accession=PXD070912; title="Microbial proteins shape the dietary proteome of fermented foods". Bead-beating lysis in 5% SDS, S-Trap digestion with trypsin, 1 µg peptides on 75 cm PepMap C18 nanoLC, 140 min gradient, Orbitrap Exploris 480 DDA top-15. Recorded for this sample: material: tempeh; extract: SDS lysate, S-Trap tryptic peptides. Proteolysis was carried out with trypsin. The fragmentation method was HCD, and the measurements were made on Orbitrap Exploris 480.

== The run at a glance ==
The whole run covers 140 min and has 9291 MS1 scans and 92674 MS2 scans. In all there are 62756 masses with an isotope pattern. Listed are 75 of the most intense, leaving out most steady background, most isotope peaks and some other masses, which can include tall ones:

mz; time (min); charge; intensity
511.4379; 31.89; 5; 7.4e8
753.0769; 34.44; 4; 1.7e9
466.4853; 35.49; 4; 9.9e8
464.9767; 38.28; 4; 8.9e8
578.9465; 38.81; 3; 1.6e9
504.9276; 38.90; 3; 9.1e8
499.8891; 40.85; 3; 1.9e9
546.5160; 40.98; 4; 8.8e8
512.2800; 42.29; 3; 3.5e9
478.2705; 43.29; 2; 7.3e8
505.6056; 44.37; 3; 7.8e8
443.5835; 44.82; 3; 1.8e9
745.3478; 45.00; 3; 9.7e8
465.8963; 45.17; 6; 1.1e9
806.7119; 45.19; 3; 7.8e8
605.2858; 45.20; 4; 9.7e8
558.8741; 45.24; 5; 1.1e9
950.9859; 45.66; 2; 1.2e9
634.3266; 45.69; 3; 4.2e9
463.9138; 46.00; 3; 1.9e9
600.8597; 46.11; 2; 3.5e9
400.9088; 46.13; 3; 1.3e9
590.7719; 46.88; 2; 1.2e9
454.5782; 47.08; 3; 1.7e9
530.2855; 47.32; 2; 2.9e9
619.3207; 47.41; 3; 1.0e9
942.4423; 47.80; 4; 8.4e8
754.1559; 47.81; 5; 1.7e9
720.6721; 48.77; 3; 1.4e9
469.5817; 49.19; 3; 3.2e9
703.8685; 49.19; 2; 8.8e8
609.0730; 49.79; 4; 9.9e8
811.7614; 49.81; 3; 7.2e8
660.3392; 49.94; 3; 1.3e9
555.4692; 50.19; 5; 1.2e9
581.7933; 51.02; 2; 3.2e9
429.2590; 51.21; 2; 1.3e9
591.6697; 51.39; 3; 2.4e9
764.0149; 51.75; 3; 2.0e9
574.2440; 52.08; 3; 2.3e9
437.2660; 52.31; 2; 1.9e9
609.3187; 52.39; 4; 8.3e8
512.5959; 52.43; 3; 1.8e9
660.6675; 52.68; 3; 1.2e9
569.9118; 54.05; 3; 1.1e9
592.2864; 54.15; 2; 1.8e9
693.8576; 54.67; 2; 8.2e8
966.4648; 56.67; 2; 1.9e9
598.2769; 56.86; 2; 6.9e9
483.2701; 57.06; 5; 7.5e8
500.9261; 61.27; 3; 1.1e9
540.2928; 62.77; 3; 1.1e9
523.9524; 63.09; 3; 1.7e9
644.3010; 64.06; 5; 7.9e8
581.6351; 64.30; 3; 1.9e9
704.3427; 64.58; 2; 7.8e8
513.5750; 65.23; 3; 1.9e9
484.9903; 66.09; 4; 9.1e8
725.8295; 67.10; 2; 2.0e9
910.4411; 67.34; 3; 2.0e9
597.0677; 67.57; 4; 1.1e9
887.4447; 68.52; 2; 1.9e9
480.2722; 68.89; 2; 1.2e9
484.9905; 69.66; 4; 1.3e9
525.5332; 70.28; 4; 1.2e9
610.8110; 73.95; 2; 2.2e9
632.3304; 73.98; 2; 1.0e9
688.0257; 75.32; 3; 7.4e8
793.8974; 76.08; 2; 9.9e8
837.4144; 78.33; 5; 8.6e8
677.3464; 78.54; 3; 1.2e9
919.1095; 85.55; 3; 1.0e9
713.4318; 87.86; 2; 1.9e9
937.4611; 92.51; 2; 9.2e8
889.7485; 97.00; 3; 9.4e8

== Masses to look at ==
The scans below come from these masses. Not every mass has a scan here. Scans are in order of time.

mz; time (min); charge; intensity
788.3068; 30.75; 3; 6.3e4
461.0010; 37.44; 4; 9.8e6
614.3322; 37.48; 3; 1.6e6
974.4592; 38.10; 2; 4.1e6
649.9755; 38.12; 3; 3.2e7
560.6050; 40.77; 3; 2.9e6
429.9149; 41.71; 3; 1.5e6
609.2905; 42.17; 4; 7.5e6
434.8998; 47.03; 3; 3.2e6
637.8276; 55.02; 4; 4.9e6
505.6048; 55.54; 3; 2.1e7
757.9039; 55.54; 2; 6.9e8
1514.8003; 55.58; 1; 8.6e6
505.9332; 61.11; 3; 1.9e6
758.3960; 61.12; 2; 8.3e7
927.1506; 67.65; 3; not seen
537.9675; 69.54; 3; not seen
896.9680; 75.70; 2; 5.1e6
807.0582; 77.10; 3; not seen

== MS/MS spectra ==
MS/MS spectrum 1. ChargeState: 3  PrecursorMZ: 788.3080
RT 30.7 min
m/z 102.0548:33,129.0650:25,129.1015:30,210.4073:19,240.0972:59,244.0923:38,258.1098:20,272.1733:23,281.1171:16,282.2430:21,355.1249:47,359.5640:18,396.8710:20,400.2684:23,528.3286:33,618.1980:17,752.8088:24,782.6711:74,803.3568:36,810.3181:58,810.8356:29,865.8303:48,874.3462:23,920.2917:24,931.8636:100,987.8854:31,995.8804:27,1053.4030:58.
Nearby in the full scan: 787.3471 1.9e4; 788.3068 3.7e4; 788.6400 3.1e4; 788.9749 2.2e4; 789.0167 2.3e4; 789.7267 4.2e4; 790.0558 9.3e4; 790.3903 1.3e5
Labelled peaks: 400.27 y3, 528.33 y4, 752.81 y12²⁺, 810.32 y13²⁺, 874.35 y14²⁺, 931.86 y15²⁺, 995.88 y16²⁺, 1053.40 y17²⁺, 258.11 b2, 129.10 y1-H2O, 865.83 y14-NH3²⁺, 240.10 b2-H2O, 355.12 b3-H2O, 102.05 a1, 244.09 internal QD
Putative peptide: EQDQDQDEDEDEDEDQPRK
Confidence: 0.90

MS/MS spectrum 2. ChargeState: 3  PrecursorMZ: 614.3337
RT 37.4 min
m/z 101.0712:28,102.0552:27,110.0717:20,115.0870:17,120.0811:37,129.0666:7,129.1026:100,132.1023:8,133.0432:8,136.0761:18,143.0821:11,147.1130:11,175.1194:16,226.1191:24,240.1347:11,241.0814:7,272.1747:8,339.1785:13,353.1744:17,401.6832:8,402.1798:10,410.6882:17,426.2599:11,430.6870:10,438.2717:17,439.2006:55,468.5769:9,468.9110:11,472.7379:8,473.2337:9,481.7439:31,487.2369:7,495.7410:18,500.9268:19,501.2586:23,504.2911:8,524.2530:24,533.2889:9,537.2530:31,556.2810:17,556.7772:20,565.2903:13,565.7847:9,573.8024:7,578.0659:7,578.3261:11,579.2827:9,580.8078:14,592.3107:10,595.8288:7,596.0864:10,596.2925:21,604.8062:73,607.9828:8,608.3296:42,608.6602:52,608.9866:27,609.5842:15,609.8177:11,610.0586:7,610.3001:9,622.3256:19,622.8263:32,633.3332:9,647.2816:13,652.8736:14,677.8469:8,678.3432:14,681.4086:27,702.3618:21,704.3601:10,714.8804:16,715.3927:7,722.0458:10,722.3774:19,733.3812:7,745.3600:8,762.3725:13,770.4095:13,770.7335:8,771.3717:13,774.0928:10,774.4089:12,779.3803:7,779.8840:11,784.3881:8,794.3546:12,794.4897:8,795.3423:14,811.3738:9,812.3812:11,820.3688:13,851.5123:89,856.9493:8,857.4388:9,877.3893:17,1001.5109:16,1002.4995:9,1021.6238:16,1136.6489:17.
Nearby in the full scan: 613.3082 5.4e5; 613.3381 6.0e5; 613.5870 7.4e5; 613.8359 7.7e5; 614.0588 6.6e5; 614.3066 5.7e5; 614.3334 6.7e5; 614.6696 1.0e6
Labelled peaks: 147.11 y1, 438.27 y4, 681.41 y6, 794.49 y7, 851.51 y8, 426.26 y8²⁺, 1021.62 y10, 1136.65 y11, 652.87 y13²⁺, 537.25 b4, 353.17 b6²⁺, 820.37 b7, 410.69 b7²⁺, 877.39 b8, 439.20 b8²⁺, 495.74 b9²⁺, 524.25 b10²⁺, 702.36 b13²⁺, 129.10 y1-H2O, 595.83 y12-NH3²⁺, 401.68 b7-H2O²⁺, 402.18 b7-NH3²⁺, 430.69 b8-NH3²⁺, 487.24 b9-NH3²⁺, 101.07 a1, 608.33 prec-H2O³⁺, 608.66 prec-NH3³⁺, 110.07 Imm-H
Putative peptide: QDRHPADGIGISRPPPK
Confidence: 0.99

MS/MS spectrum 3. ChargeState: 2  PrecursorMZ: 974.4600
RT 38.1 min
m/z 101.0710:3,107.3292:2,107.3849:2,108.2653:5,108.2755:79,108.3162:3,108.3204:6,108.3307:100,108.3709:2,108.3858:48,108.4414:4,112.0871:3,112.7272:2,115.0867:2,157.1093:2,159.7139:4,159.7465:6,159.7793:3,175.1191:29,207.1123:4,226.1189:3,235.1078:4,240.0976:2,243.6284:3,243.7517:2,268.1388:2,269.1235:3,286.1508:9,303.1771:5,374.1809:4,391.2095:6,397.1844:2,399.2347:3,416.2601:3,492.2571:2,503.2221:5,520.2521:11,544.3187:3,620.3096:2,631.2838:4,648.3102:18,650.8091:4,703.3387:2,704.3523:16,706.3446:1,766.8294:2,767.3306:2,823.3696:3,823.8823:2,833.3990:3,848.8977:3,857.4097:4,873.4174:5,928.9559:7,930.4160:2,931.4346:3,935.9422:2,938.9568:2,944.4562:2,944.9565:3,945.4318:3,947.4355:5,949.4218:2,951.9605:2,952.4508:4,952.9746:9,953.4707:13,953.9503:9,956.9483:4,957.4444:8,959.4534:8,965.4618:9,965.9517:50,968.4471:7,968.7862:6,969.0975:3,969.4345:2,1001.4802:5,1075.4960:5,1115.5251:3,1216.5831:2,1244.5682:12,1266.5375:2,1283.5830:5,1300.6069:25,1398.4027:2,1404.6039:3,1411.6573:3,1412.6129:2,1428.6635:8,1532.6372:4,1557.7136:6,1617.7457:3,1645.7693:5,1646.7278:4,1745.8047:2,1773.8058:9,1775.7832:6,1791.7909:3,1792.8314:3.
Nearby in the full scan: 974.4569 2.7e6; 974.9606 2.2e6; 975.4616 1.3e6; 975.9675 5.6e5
Labelled peaks: 175.12 y1, 303.18 y2, 416.26 y3, 544.32 y4, 704.35 y5, 833.40 y6, 947.44 y7, 1075.50 y8, 1300.61 y10, 650.81 y10²⁺, 1428.66 y11, 1557.71 y12, 857.41 y13²⁺, 235.11 b2, 391.21 b3, 520.25 b4, 648.31 b5, 873.42 b7, 1001.48 b8, 1115.53 b9, 1244.57 b10, 1404.60 b11, 766.83 b12²⁺, 823.37 b13²⁺, 1773.81 b14, 157.11 y1-H2O, 286.15 y2-NH3, 399.23 y3-NH3, 930.42 y7-NH3, 1283.58 y10-NH3, 848.90 y13-NH3²⁺, 374.18 b3-NH3, 503.22 b4-NH3, 631.28 b5-NH3, 207.11 a2, 492.26 a4, 1745.80 a14, 965.46 prec-H2O²⁺, 965.95 prec-NH3²⁺, 226.12 internal QP, 101.07 Imm-Q, 112.09 Imm-R-NH3, 767.33 b12²⁺+i
Putative peptide: SFREQPQQNEC[Carbamidomethyl]QIQR
Confidence: 0.99

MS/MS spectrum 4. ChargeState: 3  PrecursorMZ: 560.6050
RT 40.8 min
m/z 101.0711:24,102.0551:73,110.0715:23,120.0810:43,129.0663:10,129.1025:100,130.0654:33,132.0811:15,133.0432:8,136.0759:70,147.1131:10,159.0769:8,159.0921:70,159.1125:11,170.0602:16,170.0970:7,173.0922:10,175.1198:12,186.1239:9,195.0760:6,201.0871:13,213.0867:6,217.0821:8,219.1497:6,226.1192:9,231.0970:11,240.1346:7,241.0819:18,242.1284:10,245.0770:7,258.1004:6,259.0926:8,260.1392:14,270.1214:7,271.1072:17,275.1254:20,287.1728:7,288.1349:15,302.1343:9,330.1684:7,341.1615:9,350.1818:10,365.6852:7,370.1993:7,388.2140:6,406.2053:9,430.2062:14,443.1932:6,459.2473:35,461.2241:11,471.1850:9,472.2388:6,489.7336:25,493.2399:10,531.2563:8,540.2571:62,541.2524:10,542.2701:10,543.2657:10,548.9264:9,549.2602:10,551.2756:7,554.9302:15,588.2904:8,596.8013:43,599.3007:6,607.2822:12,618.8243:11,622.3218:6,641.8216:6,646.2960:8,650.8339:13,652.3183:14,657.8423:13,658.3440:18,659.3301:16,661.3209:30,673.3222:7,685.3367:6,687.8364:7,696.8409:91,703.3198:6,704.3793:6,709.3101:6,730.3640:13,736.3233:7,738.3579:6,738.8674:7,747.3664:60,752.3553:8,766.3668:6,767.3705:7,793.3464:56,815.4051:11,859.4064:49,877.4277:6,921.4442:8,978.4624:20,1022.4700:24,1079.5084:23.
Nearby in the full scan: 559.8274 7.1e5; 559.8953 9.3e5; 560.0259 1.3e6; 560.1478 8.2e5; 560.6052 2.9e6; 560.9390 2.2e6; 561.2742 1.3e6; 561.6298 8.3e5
Labelled peaks: 175.12 y1, 406.21 y4, 493.24 y5, 607.28 y6, 736.32 y7, 793.35 y8, 921.44 y9, 461.22 y9²⁺, 978.46 y10, 489.73 y10²⁺, 1079.51 y11, 540.26 y11²⁺, 596.80 y12²⁺, 661.32 y13²⁺, 696.84 y14²⁺, 747.37 y15²⁺, 288.13 b2, 531.26 y11-H2O²⁺, 588.29 y12-NH3²⁺, 652.32 y13-H2O²⁺, 687.84 y14-H2O²⁺, 738.36 y15-H2O²⁺, 270.12 b2-H2O, 341.16 b3-H2O, 260.14 a2, 554.93 prec-NH3³⁺, 287.17 internal TGK, 302.13 internal TAE, 102.06 Imm-E, 159.09 Imm-W
Putative peptide: WTAEITGKGENSGSSR
Confidence: 0.99

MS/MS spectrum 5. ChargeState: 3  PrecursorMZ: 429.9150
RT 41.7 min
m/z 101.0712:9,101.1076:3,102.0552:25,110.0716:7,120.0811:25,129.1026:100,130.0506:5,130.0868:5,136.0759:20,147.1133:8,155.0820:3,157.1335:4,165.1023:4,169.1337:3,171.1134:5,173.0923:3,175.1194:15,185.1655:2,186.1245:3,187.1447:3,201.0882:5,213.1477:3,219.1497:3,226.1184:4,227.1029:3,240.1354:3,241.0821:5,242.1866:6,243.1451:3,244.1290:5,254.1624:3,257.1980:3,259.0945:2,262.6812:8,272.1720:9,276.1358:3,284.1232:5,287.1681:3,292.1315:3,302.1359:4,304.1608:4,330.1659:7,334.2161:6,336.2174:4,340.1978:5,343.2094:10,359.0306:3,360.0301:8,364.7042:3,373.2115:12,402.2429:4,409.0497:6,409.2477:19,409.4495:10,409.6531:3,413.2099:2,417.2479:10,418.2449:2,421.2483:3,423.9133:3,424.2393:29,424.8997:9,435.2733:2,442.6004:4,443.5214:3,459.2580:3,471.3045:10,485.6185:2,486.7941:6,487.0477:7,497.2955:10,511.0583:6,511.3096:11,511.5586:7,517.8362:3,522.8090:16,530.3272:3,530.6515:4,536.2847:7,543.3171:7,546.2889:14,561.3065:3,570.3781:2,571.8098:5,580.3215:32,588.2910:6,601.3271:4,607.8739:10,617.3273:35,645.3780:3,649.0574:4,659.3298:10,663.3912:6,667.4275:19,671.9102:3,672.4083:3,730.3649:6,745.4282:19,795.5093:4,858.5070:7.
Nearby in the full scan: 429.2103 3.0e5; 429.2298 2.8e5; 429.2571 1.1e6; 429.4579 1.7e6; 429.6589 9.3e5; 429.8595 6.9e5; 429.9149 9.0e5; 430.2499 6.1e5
Labelled peaks: 175.12 y1, 304.16 y2, 417.25 y3, 546.29 y4, 617.33 y5, 745.43 y6, 373.21 y6²⁺, 858.51 y7, 522.81 y9²⁺, 580.32 y10²⁺, 244.13 b2, 543.32 b5, 364.70 y6-NH3²⁺, 421.25 y7-NH3²⁺, 571.81 y10-NH3²⁺, 226.12 b2-H2O, 227.10 b2-NH3, 413.21 b4-NH3, 101.11 a1, 423.91 prec-H2O³⁺, 424.24 prec-NH3³⁺, 284.12 internal DSV-H2O, 302.14 internal DSV, 102.06 Imm-E
Putative peptide: KDSVLKAELER
Confidence: 0.99

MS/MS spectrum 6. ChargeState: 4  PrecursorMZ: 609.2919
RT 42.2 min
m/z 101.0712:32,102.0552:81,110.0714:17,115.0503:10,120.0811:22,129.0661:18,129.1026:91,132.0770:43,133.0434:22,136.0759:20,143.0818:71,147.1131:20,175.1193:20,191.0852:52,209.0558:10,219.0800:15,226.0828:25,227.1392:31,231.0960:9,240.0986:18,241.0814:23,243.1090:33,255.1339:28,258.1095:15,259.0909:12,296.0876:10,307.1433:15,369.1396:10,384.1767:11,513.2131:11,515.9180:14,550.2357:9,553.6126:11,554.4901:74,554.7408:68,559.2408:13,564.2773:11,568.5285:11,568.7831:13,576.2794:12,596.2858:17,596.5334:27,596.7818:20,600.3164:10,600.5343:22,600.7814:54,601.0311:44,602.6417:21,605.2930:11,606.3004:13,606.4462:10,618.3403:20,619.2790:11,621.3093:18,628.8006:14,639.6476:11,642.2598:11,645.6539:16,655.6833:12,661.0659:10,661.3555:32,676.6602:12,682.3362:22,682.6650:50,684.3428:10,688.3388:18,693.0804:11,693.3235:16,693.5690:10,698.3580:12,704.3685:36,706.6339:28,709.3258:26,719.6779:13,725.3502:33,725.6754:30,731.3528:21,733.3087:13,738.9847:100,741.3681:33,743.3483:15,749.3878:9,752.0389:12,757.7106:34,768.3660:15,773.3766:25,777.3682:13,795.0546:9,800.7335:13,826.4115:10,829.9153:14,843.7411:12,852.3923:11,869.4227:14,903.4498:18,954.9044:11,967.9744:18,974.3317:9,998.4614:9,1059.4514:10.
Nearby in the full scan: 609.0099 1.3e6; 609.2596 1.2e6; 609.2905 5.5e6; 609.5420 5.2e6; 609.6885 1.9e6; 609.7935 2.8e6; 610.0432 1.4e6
Labelled peaks: 147.11 y1, 684.34 y6, 741.37 y7, 869.42 y8, 998.46 y9, 709.33 y12²⁺, 773.38 y13²⁺, 515.92 y13³⁺, 829.92 y14²⁺, 553.61 y14³⁺, 903.45 y15²⁺, 602.64 y15³⁺, 967.97 y16²⁺, 645.65 y16³⁺, 688.34 y17³⁺, 731.35 y18³⁺, 243.11 b2, 129.10 y1-H2O, 852.39 y8-NH3, 619.28 y11-NH3²⁺, 226.08 b2-NH3, 101.07 Imm-Q, 102.06 Imm-E, 110.07 Imm-H, 120.08 Imm-F, 136.08 Imm-Y
Putative peptide: NQEQEFLKYQQEQGGHQSQK
Confidence: 0.99

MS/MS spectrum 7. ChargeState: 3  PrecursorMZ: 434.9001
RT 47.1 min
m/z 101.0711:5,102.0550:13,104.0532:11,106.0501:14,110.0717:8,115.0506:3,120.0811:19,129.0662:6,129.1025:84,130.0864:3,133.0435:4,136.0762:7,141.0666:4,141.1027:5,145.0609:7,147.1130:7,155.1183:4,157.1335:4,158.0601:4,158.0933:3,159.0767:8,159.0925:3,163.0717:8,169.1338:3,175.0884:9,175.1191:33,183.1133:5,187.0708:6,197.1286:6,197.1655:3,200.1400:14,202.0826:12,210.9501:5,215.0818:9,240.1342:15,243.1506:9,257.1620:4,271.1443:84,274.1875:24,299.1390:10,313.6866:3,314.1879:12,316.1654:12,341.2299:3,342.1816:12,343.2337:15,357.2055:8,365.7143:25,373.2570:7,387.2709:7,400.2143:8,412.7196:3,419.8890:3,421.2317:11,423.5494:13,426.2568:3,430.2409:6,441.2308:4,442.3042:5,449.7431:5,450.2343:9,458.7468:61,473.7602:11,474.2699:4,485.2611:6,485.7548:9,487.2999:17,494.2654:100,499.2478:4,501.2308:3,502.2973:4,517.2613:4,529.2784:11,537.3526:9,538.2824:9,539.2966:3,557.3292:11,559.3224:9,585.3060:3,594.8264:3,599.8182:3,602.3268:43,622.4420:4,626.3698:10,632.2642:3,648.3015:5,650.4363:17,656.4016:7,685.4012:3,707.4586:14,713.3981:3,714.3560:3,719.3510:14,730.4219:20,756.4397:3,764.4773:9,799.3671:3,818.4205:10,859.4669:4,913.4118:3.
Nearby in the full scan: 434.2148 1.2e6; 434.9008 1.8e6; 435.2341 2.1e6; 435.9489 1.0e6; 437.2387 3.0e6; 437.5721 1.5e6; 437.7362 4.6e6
Labelled peaks: 175.12 y1, 274.19 y2, 387.27 y3, 502.30 y4, 559.32 y5, 719.35 y6, 818.42 y7, 473.76 y8²⁺, 538.28 y9²⁺, 594.83 y10²⁺, 158.09 y1-NH3, 257.16 y2-NH3, 529.28 y9-H2O²⁺, 200.14 a2, 102.06 Imm-E, 133.04 Imm-C(cam)
Putative peptide: NLEKVC[Carbamidomethyl]GDLVR
Confidence: 0.90

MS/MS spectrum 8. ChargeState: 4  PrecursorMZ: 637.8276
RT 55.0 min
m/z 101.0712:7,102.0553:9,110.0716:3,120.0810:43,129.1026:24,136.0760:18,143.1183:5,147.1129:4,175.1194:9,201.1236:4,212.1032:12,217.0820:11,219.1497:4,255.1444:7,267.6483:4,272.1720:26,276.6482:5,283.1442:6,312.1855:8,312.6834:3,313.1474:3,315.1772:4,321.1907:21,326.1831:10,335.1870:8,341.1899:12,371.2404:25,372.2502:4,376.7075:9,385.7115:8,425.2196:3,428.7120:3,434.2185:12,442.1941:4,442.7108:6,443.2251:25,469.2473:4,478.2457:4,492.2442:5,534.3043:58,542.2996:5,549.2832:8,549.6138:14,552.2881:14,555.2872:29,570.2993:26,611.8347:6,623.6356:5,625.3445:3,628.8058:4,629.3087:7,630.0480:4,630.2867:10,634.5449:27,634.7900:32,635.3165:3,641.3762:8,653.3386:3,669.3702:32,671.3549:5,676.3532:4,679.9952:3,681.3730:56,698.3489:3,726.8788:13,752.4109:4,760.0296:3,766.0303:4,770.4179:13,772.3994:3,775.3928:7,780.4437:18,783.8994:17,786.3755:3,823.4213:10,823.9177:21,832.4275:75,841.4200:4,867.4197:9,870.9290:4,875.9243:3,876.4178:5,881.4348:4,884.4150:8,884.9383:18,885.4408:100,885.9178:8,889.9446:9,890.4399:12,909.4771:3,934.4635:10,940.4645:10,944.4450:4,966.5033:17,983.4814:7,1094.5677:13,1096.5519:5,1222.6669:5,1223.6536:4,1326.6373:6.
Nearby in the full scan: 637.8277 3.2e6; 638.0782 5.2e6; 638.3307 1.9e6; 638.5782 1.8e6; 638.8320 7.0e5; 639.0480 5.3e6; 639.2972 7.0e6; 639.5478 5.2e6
Labelled peaks: 175.12 y1, 272.17 y2, 371.24 y3, 534.30 y4, 681.37 y5, 341.19 y5²⁺, 780.44 y6, 909.48 y7, 966.50 y8, 1094.57 y9, 1222.67 y10, 611.83 y10²⁺, 676.35 y11²⁺, 726.88 y12²⁺, 783.90 y13²⁺, 832.43 y14²⁺, 555.29 y14³⁺, 889.94 y15²⁺, 940.46 y16²⁺, 315.18 b3, 469.25 b5, 570.30 b6, 669.37 b7, 335.19 b7²⁺, 770.42 b8, 385.71 b8²⁺, 885.44 b9, 443.23 b9²⁺, 1096.55 b11, 1326.64 b13, 884.94 b17²⁺, 934.46 b18²⁺, 255.14 y2-NH3, 775.39 y13-NH3²⁺, 823.42 y14-H2O²⁺, 823.92 y14-NH3²⁺, 881.43 y15-NH3²⁺, 552.29 b6-H2O, 276.65 b6-H2O²⁺, 326.18 b7-H2O²⁺, 752.41 b8-H2O, 376.71 b8-H2O²⁺, 434.22 b9-H2O²⁺, 875.92 b17-H2O²⁺, 876.42 b17-NH3²⁺, 641.38 a7, 201.12 internal TV, 212.10 internal PN, 217.08 internal TD, 442.19 internal PNTE, 698.35 internal PNTEKQ, 101.07 Imm-Q, 102.06 Imm-E, 120.08 Imm-F, 136.08 Imm-Y, 890.44 y15²⁺+i
Putative peptide: TGRGPTVTDPNTEKQGEVFYVPR
Confidence: 0.99

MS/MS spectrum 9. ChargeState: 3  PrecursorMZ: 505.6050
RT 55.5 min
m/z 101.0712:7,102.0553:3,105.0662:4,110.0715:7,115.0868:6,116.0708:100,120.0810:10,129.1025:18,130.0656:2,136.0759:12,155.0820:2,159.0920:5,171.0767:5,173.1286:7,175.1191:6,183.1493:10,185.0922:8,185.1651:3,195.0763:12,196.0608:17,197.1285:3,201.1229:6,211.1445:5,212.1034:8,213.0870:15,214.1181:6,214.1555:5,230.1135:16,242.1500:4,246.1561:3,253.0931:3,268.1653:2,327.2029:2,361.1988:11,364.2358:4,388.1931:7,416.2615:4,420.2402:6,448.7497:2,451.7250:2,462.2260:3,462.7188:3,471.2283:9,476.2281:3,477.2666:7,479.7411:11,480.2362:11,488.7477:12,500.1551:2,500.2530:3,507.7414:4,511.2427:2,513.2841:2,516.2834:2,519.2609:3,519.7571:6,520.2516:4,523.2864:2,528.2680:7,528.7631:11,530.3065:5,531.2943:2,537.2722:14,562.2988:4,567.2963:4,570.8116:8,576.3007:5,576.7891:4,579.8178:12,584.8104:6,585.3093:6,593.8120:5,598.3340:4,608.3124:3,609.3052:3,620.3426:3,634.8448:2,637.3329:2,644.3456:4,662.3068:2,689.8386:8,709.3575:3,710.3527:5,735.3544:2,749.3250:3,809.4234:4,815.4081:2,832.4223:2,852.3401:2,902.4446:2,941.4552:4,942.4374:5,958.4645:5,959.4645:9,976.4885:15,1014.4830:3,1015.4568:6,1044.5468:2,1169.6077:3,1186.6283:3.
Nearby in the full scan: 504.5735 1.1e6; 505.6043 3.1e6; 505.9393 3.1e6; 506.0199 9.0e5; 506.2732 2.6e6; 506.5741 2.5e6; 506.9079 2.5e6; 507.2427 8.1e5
Labelled peaks: 116.07 y1, 230.11 y2, 637.33 y12²⁺, 242.15 b2, 832.42 b7, 976.49 b9, 488.75 b9²⁺, 537.27 b10²⁺, 1186.63 b11, 593.81 b11²⁺, 212.10 y2-H2O, 213.09 y2-NH3, 516.28 b4-NH3, 644.35 b5-NH3, 815.41 b7-NH3, 902.44 b8-NH3, 451.73 b8-NH3²⁺, 958.46 b9-H2O, 959.46 b9-NH3, 479.74 b9-H2O²⁺, 480.24 b9-NH3²⁺, 528.27 b10-H2O²⁺, 528.76 b10-NH3²⁺, 1169.61 b11-NH3, 584.81 b11-H2O²⁺, 585.31 b11-NH3²⁺, 634.84 b12-NH3²⁺, 101.07 a1, 214.16 a2, 155.08 internal GP, 183.15 internal PL-CO, 211.14 internal PL, 214.12 internal VN, 268.17 internal GPL, 327.20 internal LVN, 136.08 Imm-Y
Putative peptide: QLKYQGNSGPLVNP
Confidence: 0.99

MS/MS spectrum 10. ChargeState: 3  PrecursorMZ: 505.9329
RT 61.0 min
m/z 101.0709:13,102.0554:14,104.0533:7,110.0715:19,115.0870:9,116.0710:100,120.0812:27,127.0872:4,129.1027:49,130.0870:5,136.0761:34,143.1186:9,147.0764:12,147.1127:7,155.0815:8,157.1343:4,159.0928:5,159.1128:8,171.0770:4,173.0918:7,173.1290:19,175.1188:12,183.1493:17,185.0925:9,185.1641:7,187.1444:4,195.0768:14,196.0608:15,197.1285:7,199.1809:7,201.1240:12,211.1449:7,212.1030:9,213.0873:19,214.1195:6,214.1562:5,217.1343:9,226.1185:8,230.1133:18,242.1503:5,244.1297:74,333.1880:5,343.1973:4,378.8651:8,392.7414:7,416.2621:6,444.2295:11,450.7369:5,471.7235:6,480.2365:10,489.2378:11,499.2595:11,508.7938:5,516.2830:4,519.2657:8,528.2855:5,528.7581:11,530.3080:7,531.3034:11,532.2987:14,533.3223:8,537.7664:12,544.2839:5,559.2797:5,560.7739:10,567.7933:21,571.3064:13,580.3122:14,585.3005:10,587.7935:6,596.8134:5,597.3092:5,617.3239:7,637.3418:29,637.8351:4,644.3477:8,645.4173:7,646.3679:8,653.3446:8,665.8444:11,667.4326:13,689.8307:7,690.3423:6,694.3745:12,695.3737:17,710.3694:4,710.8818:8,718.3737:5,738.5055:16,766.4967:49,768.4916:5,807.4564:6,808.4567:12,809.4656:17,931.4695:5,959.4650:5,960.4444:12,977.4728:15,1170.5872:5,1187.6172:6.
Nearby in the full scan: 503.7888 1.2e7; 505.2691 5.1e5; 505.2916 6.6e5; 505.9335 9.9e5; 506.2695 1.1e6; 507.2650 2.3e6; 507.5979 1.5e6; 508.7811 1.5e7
Against scan 9, this peptide measures about 0.98 Da heavier. Shared peaks include scan 9's b2, y1 and y2. Moved by the same mass, divided by the ion's charge: that scan's b9 to 977.47, b9²⁺ to 489.24, b10²⁺ to 537.77, b11 to 1187.62, y12²⁺ to 637.84.
Labelled peaks: 116.07 y1, 230.11 y2, 637.84 y12²⁺, 694.37 y13²⁺, 242.15 b2, 977.47 b9, 489.24 b9²⁺, 537.77 b10²⁺, 1187.62 b11, 212.10 y2-H2O, 213.09 y2-NH3, 516.28 b4-NH3, 644.35 b5-NH3, 959.47 b9-H2O, 960.44 b9-NH3, 480.24 b9-H2O²⁺, 528.76 b10-H2O²⁺, 1170.59 b11-NH3, 585.30 b11-H2O²⁺, 101.07 a1, 214.16 a2, 136.08 Imm-Y
Putative peptide: QLKYQGN[Deamidated]SGPLVNP
Confidence: 0.75
Next best: QLKYQ[Deamidated]GNSGPLVNP - 0.15

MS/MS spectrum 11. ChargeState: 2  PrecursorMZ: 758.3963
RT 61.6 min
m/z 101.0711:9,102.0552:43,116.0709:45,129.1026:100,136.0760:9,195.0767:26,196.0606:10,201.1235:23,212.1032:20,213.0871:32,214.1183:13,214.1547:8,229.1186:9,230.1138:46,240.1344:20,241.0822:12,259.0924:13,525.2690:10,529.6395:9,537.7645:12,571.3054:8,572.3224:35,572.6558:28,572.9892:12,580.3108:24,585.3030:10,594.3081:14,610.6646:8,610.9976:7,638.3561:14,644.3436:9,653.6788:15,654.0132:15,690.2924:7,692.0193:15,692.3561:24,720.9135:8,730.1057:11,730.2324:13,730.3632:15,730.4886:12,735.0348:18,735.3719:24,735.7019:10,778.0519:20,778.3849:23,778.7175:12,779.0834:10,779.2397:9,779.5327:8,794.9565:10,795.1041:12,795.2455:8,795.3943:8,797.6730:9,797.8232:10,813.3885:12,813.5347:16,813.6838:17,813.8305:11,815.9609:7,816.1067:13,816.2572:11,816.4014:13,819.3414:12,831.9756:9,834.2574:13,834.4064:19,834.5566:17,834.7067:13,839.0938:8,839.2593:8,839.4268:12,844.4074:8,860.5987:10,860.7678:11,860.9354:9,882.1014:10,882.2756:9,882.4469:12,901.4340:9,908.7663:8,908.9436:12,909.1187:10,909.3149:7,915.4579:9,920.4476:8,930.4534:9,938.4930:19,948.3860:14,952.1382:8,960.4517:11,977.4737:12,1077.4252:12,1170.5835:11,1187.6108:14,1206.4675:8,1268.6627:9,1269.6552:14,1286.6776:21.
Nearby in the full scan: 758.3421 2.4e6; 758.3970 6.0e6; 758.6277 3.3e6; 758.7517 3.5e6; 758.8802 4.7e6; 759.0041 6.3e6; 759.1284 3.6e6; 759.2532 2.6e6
Compared with scan 9, this peptide measures about 0.98 Da heavier. The peaks in common include that scan's y1 and y2. Moved by the same mass, divided by the ion's charge: that scan's b9 to 977.47, b10²⁺ to 537.76, b11 to 1187.61, b11²⁺ to 594.31.
Labelled peaks: 116.07 y1, 230.11 y2, 920.45 b8, 977.47 b9, 537.76 b10²⁺, 1187.61 b11, 594.31 b11²⁺, 1286.68 b12, 212.10 y2-H2O, 213.09 y2-NH3, 644.34 b5-NH3, 960.45 b9-NH3, 1170.58 b11-NH3, 585.30 b11-H2O²⁺, 1268.66 b12-H2O, 1269.66 b12-NH3, 692.36 b13-NH3²⁺, 101.07 a1, 214.15 a2, 136.08 Imm-Y
Putative peptide: QLKYQGN[Deamidated]SGPLVNP
Confidence: 0.65
Next best: QLKYQ[Deamidated]GNSGPLVNP - 0.20

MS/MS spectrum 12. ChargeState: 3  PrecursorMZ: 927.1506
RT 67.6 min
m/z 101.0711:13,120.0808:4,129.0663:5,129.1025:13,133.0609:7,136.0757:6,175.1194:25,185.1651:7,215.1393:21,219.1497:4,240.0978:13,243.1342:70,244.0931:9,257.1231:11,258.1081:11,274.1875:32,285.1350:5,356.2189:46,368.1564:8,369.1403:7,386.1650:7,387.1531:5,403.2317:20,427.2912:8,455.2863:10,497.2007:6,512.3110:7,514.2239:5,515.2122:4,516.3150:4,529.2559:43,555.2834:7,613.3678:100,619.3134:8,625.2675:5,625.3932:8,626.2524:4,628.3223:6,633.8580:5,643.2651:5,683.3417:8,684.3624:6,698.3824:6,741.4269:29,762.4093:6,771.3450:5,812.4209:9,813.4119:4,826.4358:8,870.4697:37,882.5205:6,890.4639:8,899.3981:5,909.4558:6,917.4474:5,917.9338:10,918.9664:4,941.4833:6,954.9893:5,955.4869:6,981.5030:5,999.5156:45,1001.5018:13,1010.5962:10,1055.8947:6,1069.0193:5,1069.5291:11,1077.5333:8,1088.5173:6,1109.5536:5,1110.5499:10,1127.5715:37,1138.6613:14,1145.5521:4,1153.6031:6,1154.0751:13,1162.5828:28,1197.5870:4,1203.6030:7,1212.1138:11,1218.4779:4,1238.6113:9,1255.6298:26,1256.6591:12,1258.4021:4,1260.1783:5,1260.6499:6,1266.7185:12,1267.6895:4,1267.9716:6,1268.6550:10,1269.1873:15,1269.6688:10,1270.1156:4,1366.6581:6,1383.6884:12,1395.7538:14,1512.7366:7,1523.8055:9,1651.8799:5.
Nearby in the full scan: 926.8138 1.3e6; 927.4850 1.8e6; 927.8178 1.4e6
Labelled peaks: 175.12 y1, 274.19 y2, 403.23 y3, 516.32 y4, 613.37 y5, 741.43 y6, 870.47 y7, 999.52 y8, 1127.57 y9, 1255.63 y10, 628.32 y10²⁺, 243.13 b2, 356.22 b3, 455.29 b4, 512.31 b5, 625.39 b6, 882.52 b8, 1010.60 b9, 1138.66 b10, 1266.72 b11, 633.86 b11²⁺, 1395.75 b12, 698.38 b12²⁺, 955.49 b16²⁺, 981.50 y8-H2O, 1109.55 y9-H2O, 1110.55 y9-NH3, 555.28 y9-H2O²⁺, 1238.61 y10-NH3, 619.31 y10-H2O²⁺, 1366.66 y11-H2O, 1069.02 y17-H2O²⁺, 1154.08 y19-H2O²⁺, 1203.60 y20-H2O²⁺, 1260.65 y21-NH3²⁺, 215.14 a2, 427.29 a4, 240.10 internal EQ-H2O, 257.12 internal QQ, 258.11 internal EQ, 368.16 internal EQQ-H2O, 369.14 internal QEE-H2O, 386.17 internal EQQ, 387.15 internal QEE, 514.22 internal EQQQ, 515.21 internal QQEE, 101.07 Imm-Q, 1069.53 y17-H2O²⁺+i
Putative peptide: IELVGLKEQQQEEQQEEQPLEVR
Confidence: 0.99

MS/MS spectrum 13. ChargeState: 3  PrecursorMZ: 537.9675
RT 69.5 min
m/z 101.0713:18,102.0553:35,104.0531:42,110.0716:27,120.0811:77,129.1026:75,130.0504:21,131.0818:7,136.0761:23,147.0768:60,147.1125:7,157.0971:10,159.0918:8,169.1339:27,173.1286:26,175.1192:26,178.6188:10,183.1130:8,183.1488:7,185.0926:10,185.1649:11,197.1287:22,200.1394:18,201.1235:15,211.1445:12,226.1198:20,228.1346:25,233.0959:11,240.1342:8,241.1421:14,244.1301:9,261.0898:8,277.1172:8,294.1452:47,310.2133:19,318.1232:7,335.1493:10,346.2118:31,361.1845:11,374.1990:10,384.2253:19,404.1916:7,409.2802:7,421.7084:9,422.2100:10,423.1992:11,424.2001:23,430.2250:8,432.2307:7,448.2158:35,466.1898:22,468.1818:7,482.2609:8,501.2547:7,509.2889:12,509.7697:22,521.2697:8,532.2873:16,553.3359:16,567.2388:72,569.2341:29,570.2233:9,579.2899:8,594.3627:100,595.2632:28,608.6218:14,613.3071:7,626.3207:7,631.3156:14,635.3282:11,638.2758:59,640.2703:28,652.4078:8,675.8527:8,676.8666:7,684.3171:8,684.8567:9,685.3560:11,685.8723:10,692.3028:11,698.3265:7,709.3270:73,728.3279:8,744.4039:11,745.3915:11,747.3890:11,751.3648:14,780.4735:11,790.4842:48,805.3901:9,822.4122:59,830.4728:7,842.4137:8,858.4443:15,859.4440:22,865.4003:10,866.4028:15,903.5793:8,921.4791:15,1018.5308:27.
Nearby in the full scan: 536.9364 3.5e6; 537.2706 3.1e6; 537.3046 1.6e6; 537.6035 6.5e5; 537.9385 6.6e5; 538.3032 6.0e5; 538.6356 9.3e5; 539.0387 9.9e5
Labelled peaks: 175.12 y1, 361.18 y3, 448.22 y4, 709.33 y6, 822.41 y7, 921.48 y8, 1018.53 y9, 509.77 y9²⁺, 200.14 b2, 384.23 b4, 241.14 b5²⁺, 594.36 b6, 346.21 b7²⁺, 790.48 b8, 692.30 y6-NH3, 805.39 y7-NH3, 501.25 y9-NH3²⁺, 183.11 b2-NH3, 532.29 prec-NH3³⁺, 310.21 internal LPV, 102.06 Imm-E, 120.08 Imm-F
Putative peptide: KASPPLPVLNFSGER
Confidence: 0.99

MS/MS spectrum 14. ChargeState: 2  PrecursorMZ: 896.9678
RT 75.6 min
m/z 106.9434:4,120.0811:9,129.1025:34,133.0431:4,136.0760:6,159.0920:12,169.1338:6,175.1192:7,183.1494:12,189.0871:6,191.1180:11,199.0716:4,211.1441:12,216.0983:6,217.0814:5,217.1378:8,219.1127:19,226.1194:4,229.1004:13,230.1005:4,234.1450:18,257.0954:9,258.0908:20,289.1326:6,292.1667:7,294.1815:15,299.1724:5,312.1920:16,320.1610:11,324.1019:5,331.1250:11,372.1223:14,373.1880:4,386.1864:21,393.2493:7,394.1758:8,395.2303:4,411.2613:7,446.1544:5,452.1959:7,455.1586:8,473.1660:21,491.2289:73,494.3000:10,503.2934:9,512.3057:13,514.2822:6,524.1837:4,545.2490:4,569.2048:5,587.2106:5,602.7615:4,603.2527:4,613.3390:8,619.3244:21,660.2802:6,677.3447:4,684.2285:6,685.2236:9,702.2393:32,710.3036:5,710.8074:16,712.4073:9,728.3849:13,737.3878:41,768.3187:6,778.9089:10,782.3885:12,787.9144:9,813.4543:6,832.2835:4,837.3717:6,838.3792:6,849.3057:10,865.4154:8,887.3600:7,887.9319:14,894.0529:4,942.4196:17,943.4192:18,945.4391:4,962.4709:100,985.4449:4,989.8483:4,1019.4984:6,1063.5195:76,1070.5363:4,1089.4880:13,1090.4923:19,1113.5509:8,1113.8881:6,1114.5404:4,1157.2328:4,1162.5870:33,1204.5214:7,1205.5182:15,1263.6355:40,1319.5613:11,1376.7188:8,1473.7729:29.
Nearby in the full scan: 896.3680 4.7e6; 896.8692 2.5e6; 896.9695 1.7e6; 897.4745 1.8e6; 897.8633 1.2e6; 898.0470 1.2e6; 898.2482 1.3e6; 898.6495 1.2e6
Labelled peaks: 175.12 y1, 865.42 y7, 962.47 y8, 1063.52 y9, 1162.59 y10, 1263.64 y11, 1376.72 y12, 1473.77 y13, 737.39 y13²⁺, 787.91 y14²⁺, 219.11 b2, 320.16 b3, 945.44 y8-NH3, 728.38 y13-H2O²⁺, 778.91 y14-H2O²⁺, 613.34 b6-H2O, 712.41 b7-H2O, 813.45 b8-H2O, 191.12 a2, 292.17 a3, 294.18 internal TPL-H2O, 312.19 internal TPL, 411.26 internal PLTV, 512.31 internal PLTVT, 120.08 Imm-F, 136.08 Imm-Y
Putative peptide: AFTPLTVTPQGEYNVR
Confidence: 0.99

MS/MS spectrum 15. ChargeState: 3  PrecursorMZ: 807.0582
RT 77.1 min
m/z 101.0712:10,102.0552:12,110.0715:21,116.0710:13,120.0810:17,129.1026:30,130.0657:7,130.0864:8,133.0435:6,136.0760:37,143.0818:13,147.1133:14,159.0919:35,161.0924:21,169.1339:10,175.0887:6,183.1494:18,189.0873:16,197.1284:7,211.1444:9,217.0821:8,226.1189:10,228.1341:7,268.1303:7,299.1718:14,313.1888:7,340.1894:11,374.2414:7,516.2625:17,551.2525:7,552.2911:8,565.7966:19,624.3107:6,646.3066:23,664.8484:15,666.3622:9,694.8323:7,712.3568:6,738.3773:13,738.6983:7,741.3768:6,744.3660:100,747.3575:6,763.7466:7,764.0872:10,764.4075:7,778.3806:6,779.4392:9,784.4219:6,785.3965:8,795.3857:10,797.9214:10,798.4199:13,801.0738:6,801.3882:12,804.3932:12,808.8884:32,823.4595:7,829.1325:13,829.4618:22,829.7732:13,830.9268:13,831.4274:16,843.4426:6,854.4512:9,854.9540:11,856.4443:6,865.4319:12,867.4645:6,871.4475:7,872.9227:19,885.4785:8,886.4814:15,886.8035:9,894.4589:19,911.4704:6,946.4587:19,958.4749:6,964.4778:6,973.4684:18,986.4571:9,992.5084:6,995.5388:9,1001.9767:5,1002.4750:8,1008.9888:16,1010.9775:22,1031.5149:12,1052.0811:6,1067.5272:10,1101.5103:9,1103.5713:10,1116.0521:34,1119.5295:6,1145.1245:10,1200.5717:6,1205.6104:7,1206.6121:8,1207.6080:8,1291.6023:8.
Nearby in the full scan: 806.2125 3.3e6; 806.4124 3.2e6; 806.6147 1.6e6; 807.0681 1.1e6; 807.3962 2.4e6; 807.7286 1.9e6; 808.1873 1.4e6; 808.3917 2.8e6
Labelled peaks: 147.11 y1, 374.24 y4, 779.44 y7, 894.46 y8, 1031.51 y9, 516.26 y9²⁺, 565.80 y10²⁺, 804.39 y14²⁺, 872.92 y15²⁺, 946.46 y16²⁺, 1010.98 y17²⁺, 1067.53 y18²⁺, 1116.05 y19²⁺, 744.37 y19³⁺, 189.09 b2, 694.83 b12²⁺, 129.10 y1-H2O, 130.09 y1-NH3, 795.39 y14-H2O²⁺, 1001.98 y17-H2O²⁺, 1002.48 y17-NH3²⁺, 268.13 b3-H2O, 161.09 a2, 801.39 prec-NH3³⁺, 228.13 internal GGI, 340.19 internal PIE, 101.07 Imm-Q, 102.06 Imm-E, 110.07 Imm-H, 120.08 Imm-F, 136.08 Imm-Y
Putative peptide: STPIEFHSFQDVHDLYEGGIK
Confidence: 0.99

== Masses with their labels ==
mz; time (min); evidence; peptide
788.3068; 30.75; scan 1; EQDQDQDEDEDEDEDQPRK
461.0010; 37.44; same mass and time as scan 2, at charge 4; QDRHPADGIGISRPPPK
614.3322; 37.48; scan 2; QDRHPADGIGISRPPPK
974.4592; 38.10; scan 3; SFREQPQQNEC[Carbamidomethyl]QIQR
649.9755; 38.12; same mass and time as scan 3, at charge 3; SFREQPQQNEC[Carbamidomethyl]QIQR
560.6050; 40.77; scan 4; WTAEITGKGENSGSSR
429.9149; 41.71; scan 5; KDSVLKAELER
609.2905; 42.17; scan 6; NQEQEFLKYQQEQGGHQSQK
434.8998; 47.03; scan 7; NLEKVC[Carbamidomethyl]GDLVR
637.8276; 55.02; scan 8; TGRGPTVTDPNTEKQGEVFYVPR
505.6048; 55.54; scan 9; QLKYQGNSGPLVNP
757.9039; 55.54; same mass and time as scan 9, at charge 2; QLKYQGNSGPLVNP
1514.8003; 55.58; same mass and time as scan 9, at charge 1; QLKYQGNSGPLVNP
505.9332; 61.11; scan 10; QLKYQGN[Deamidated]SGPLVNP (site uncertain)
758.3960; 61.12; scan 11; QLKYQGN[Deamidated]SGPLVNP (uncertain)
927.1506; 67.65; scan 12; IELVGLKEQQQEEQQEEQPLEVR
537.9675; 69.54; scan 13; KASPPLPVLNFSGER
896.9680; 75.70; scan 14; AFTPLTVTPQGEYNVR
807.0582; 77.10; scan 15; STPIEFHSFQDVHDLYEGGIK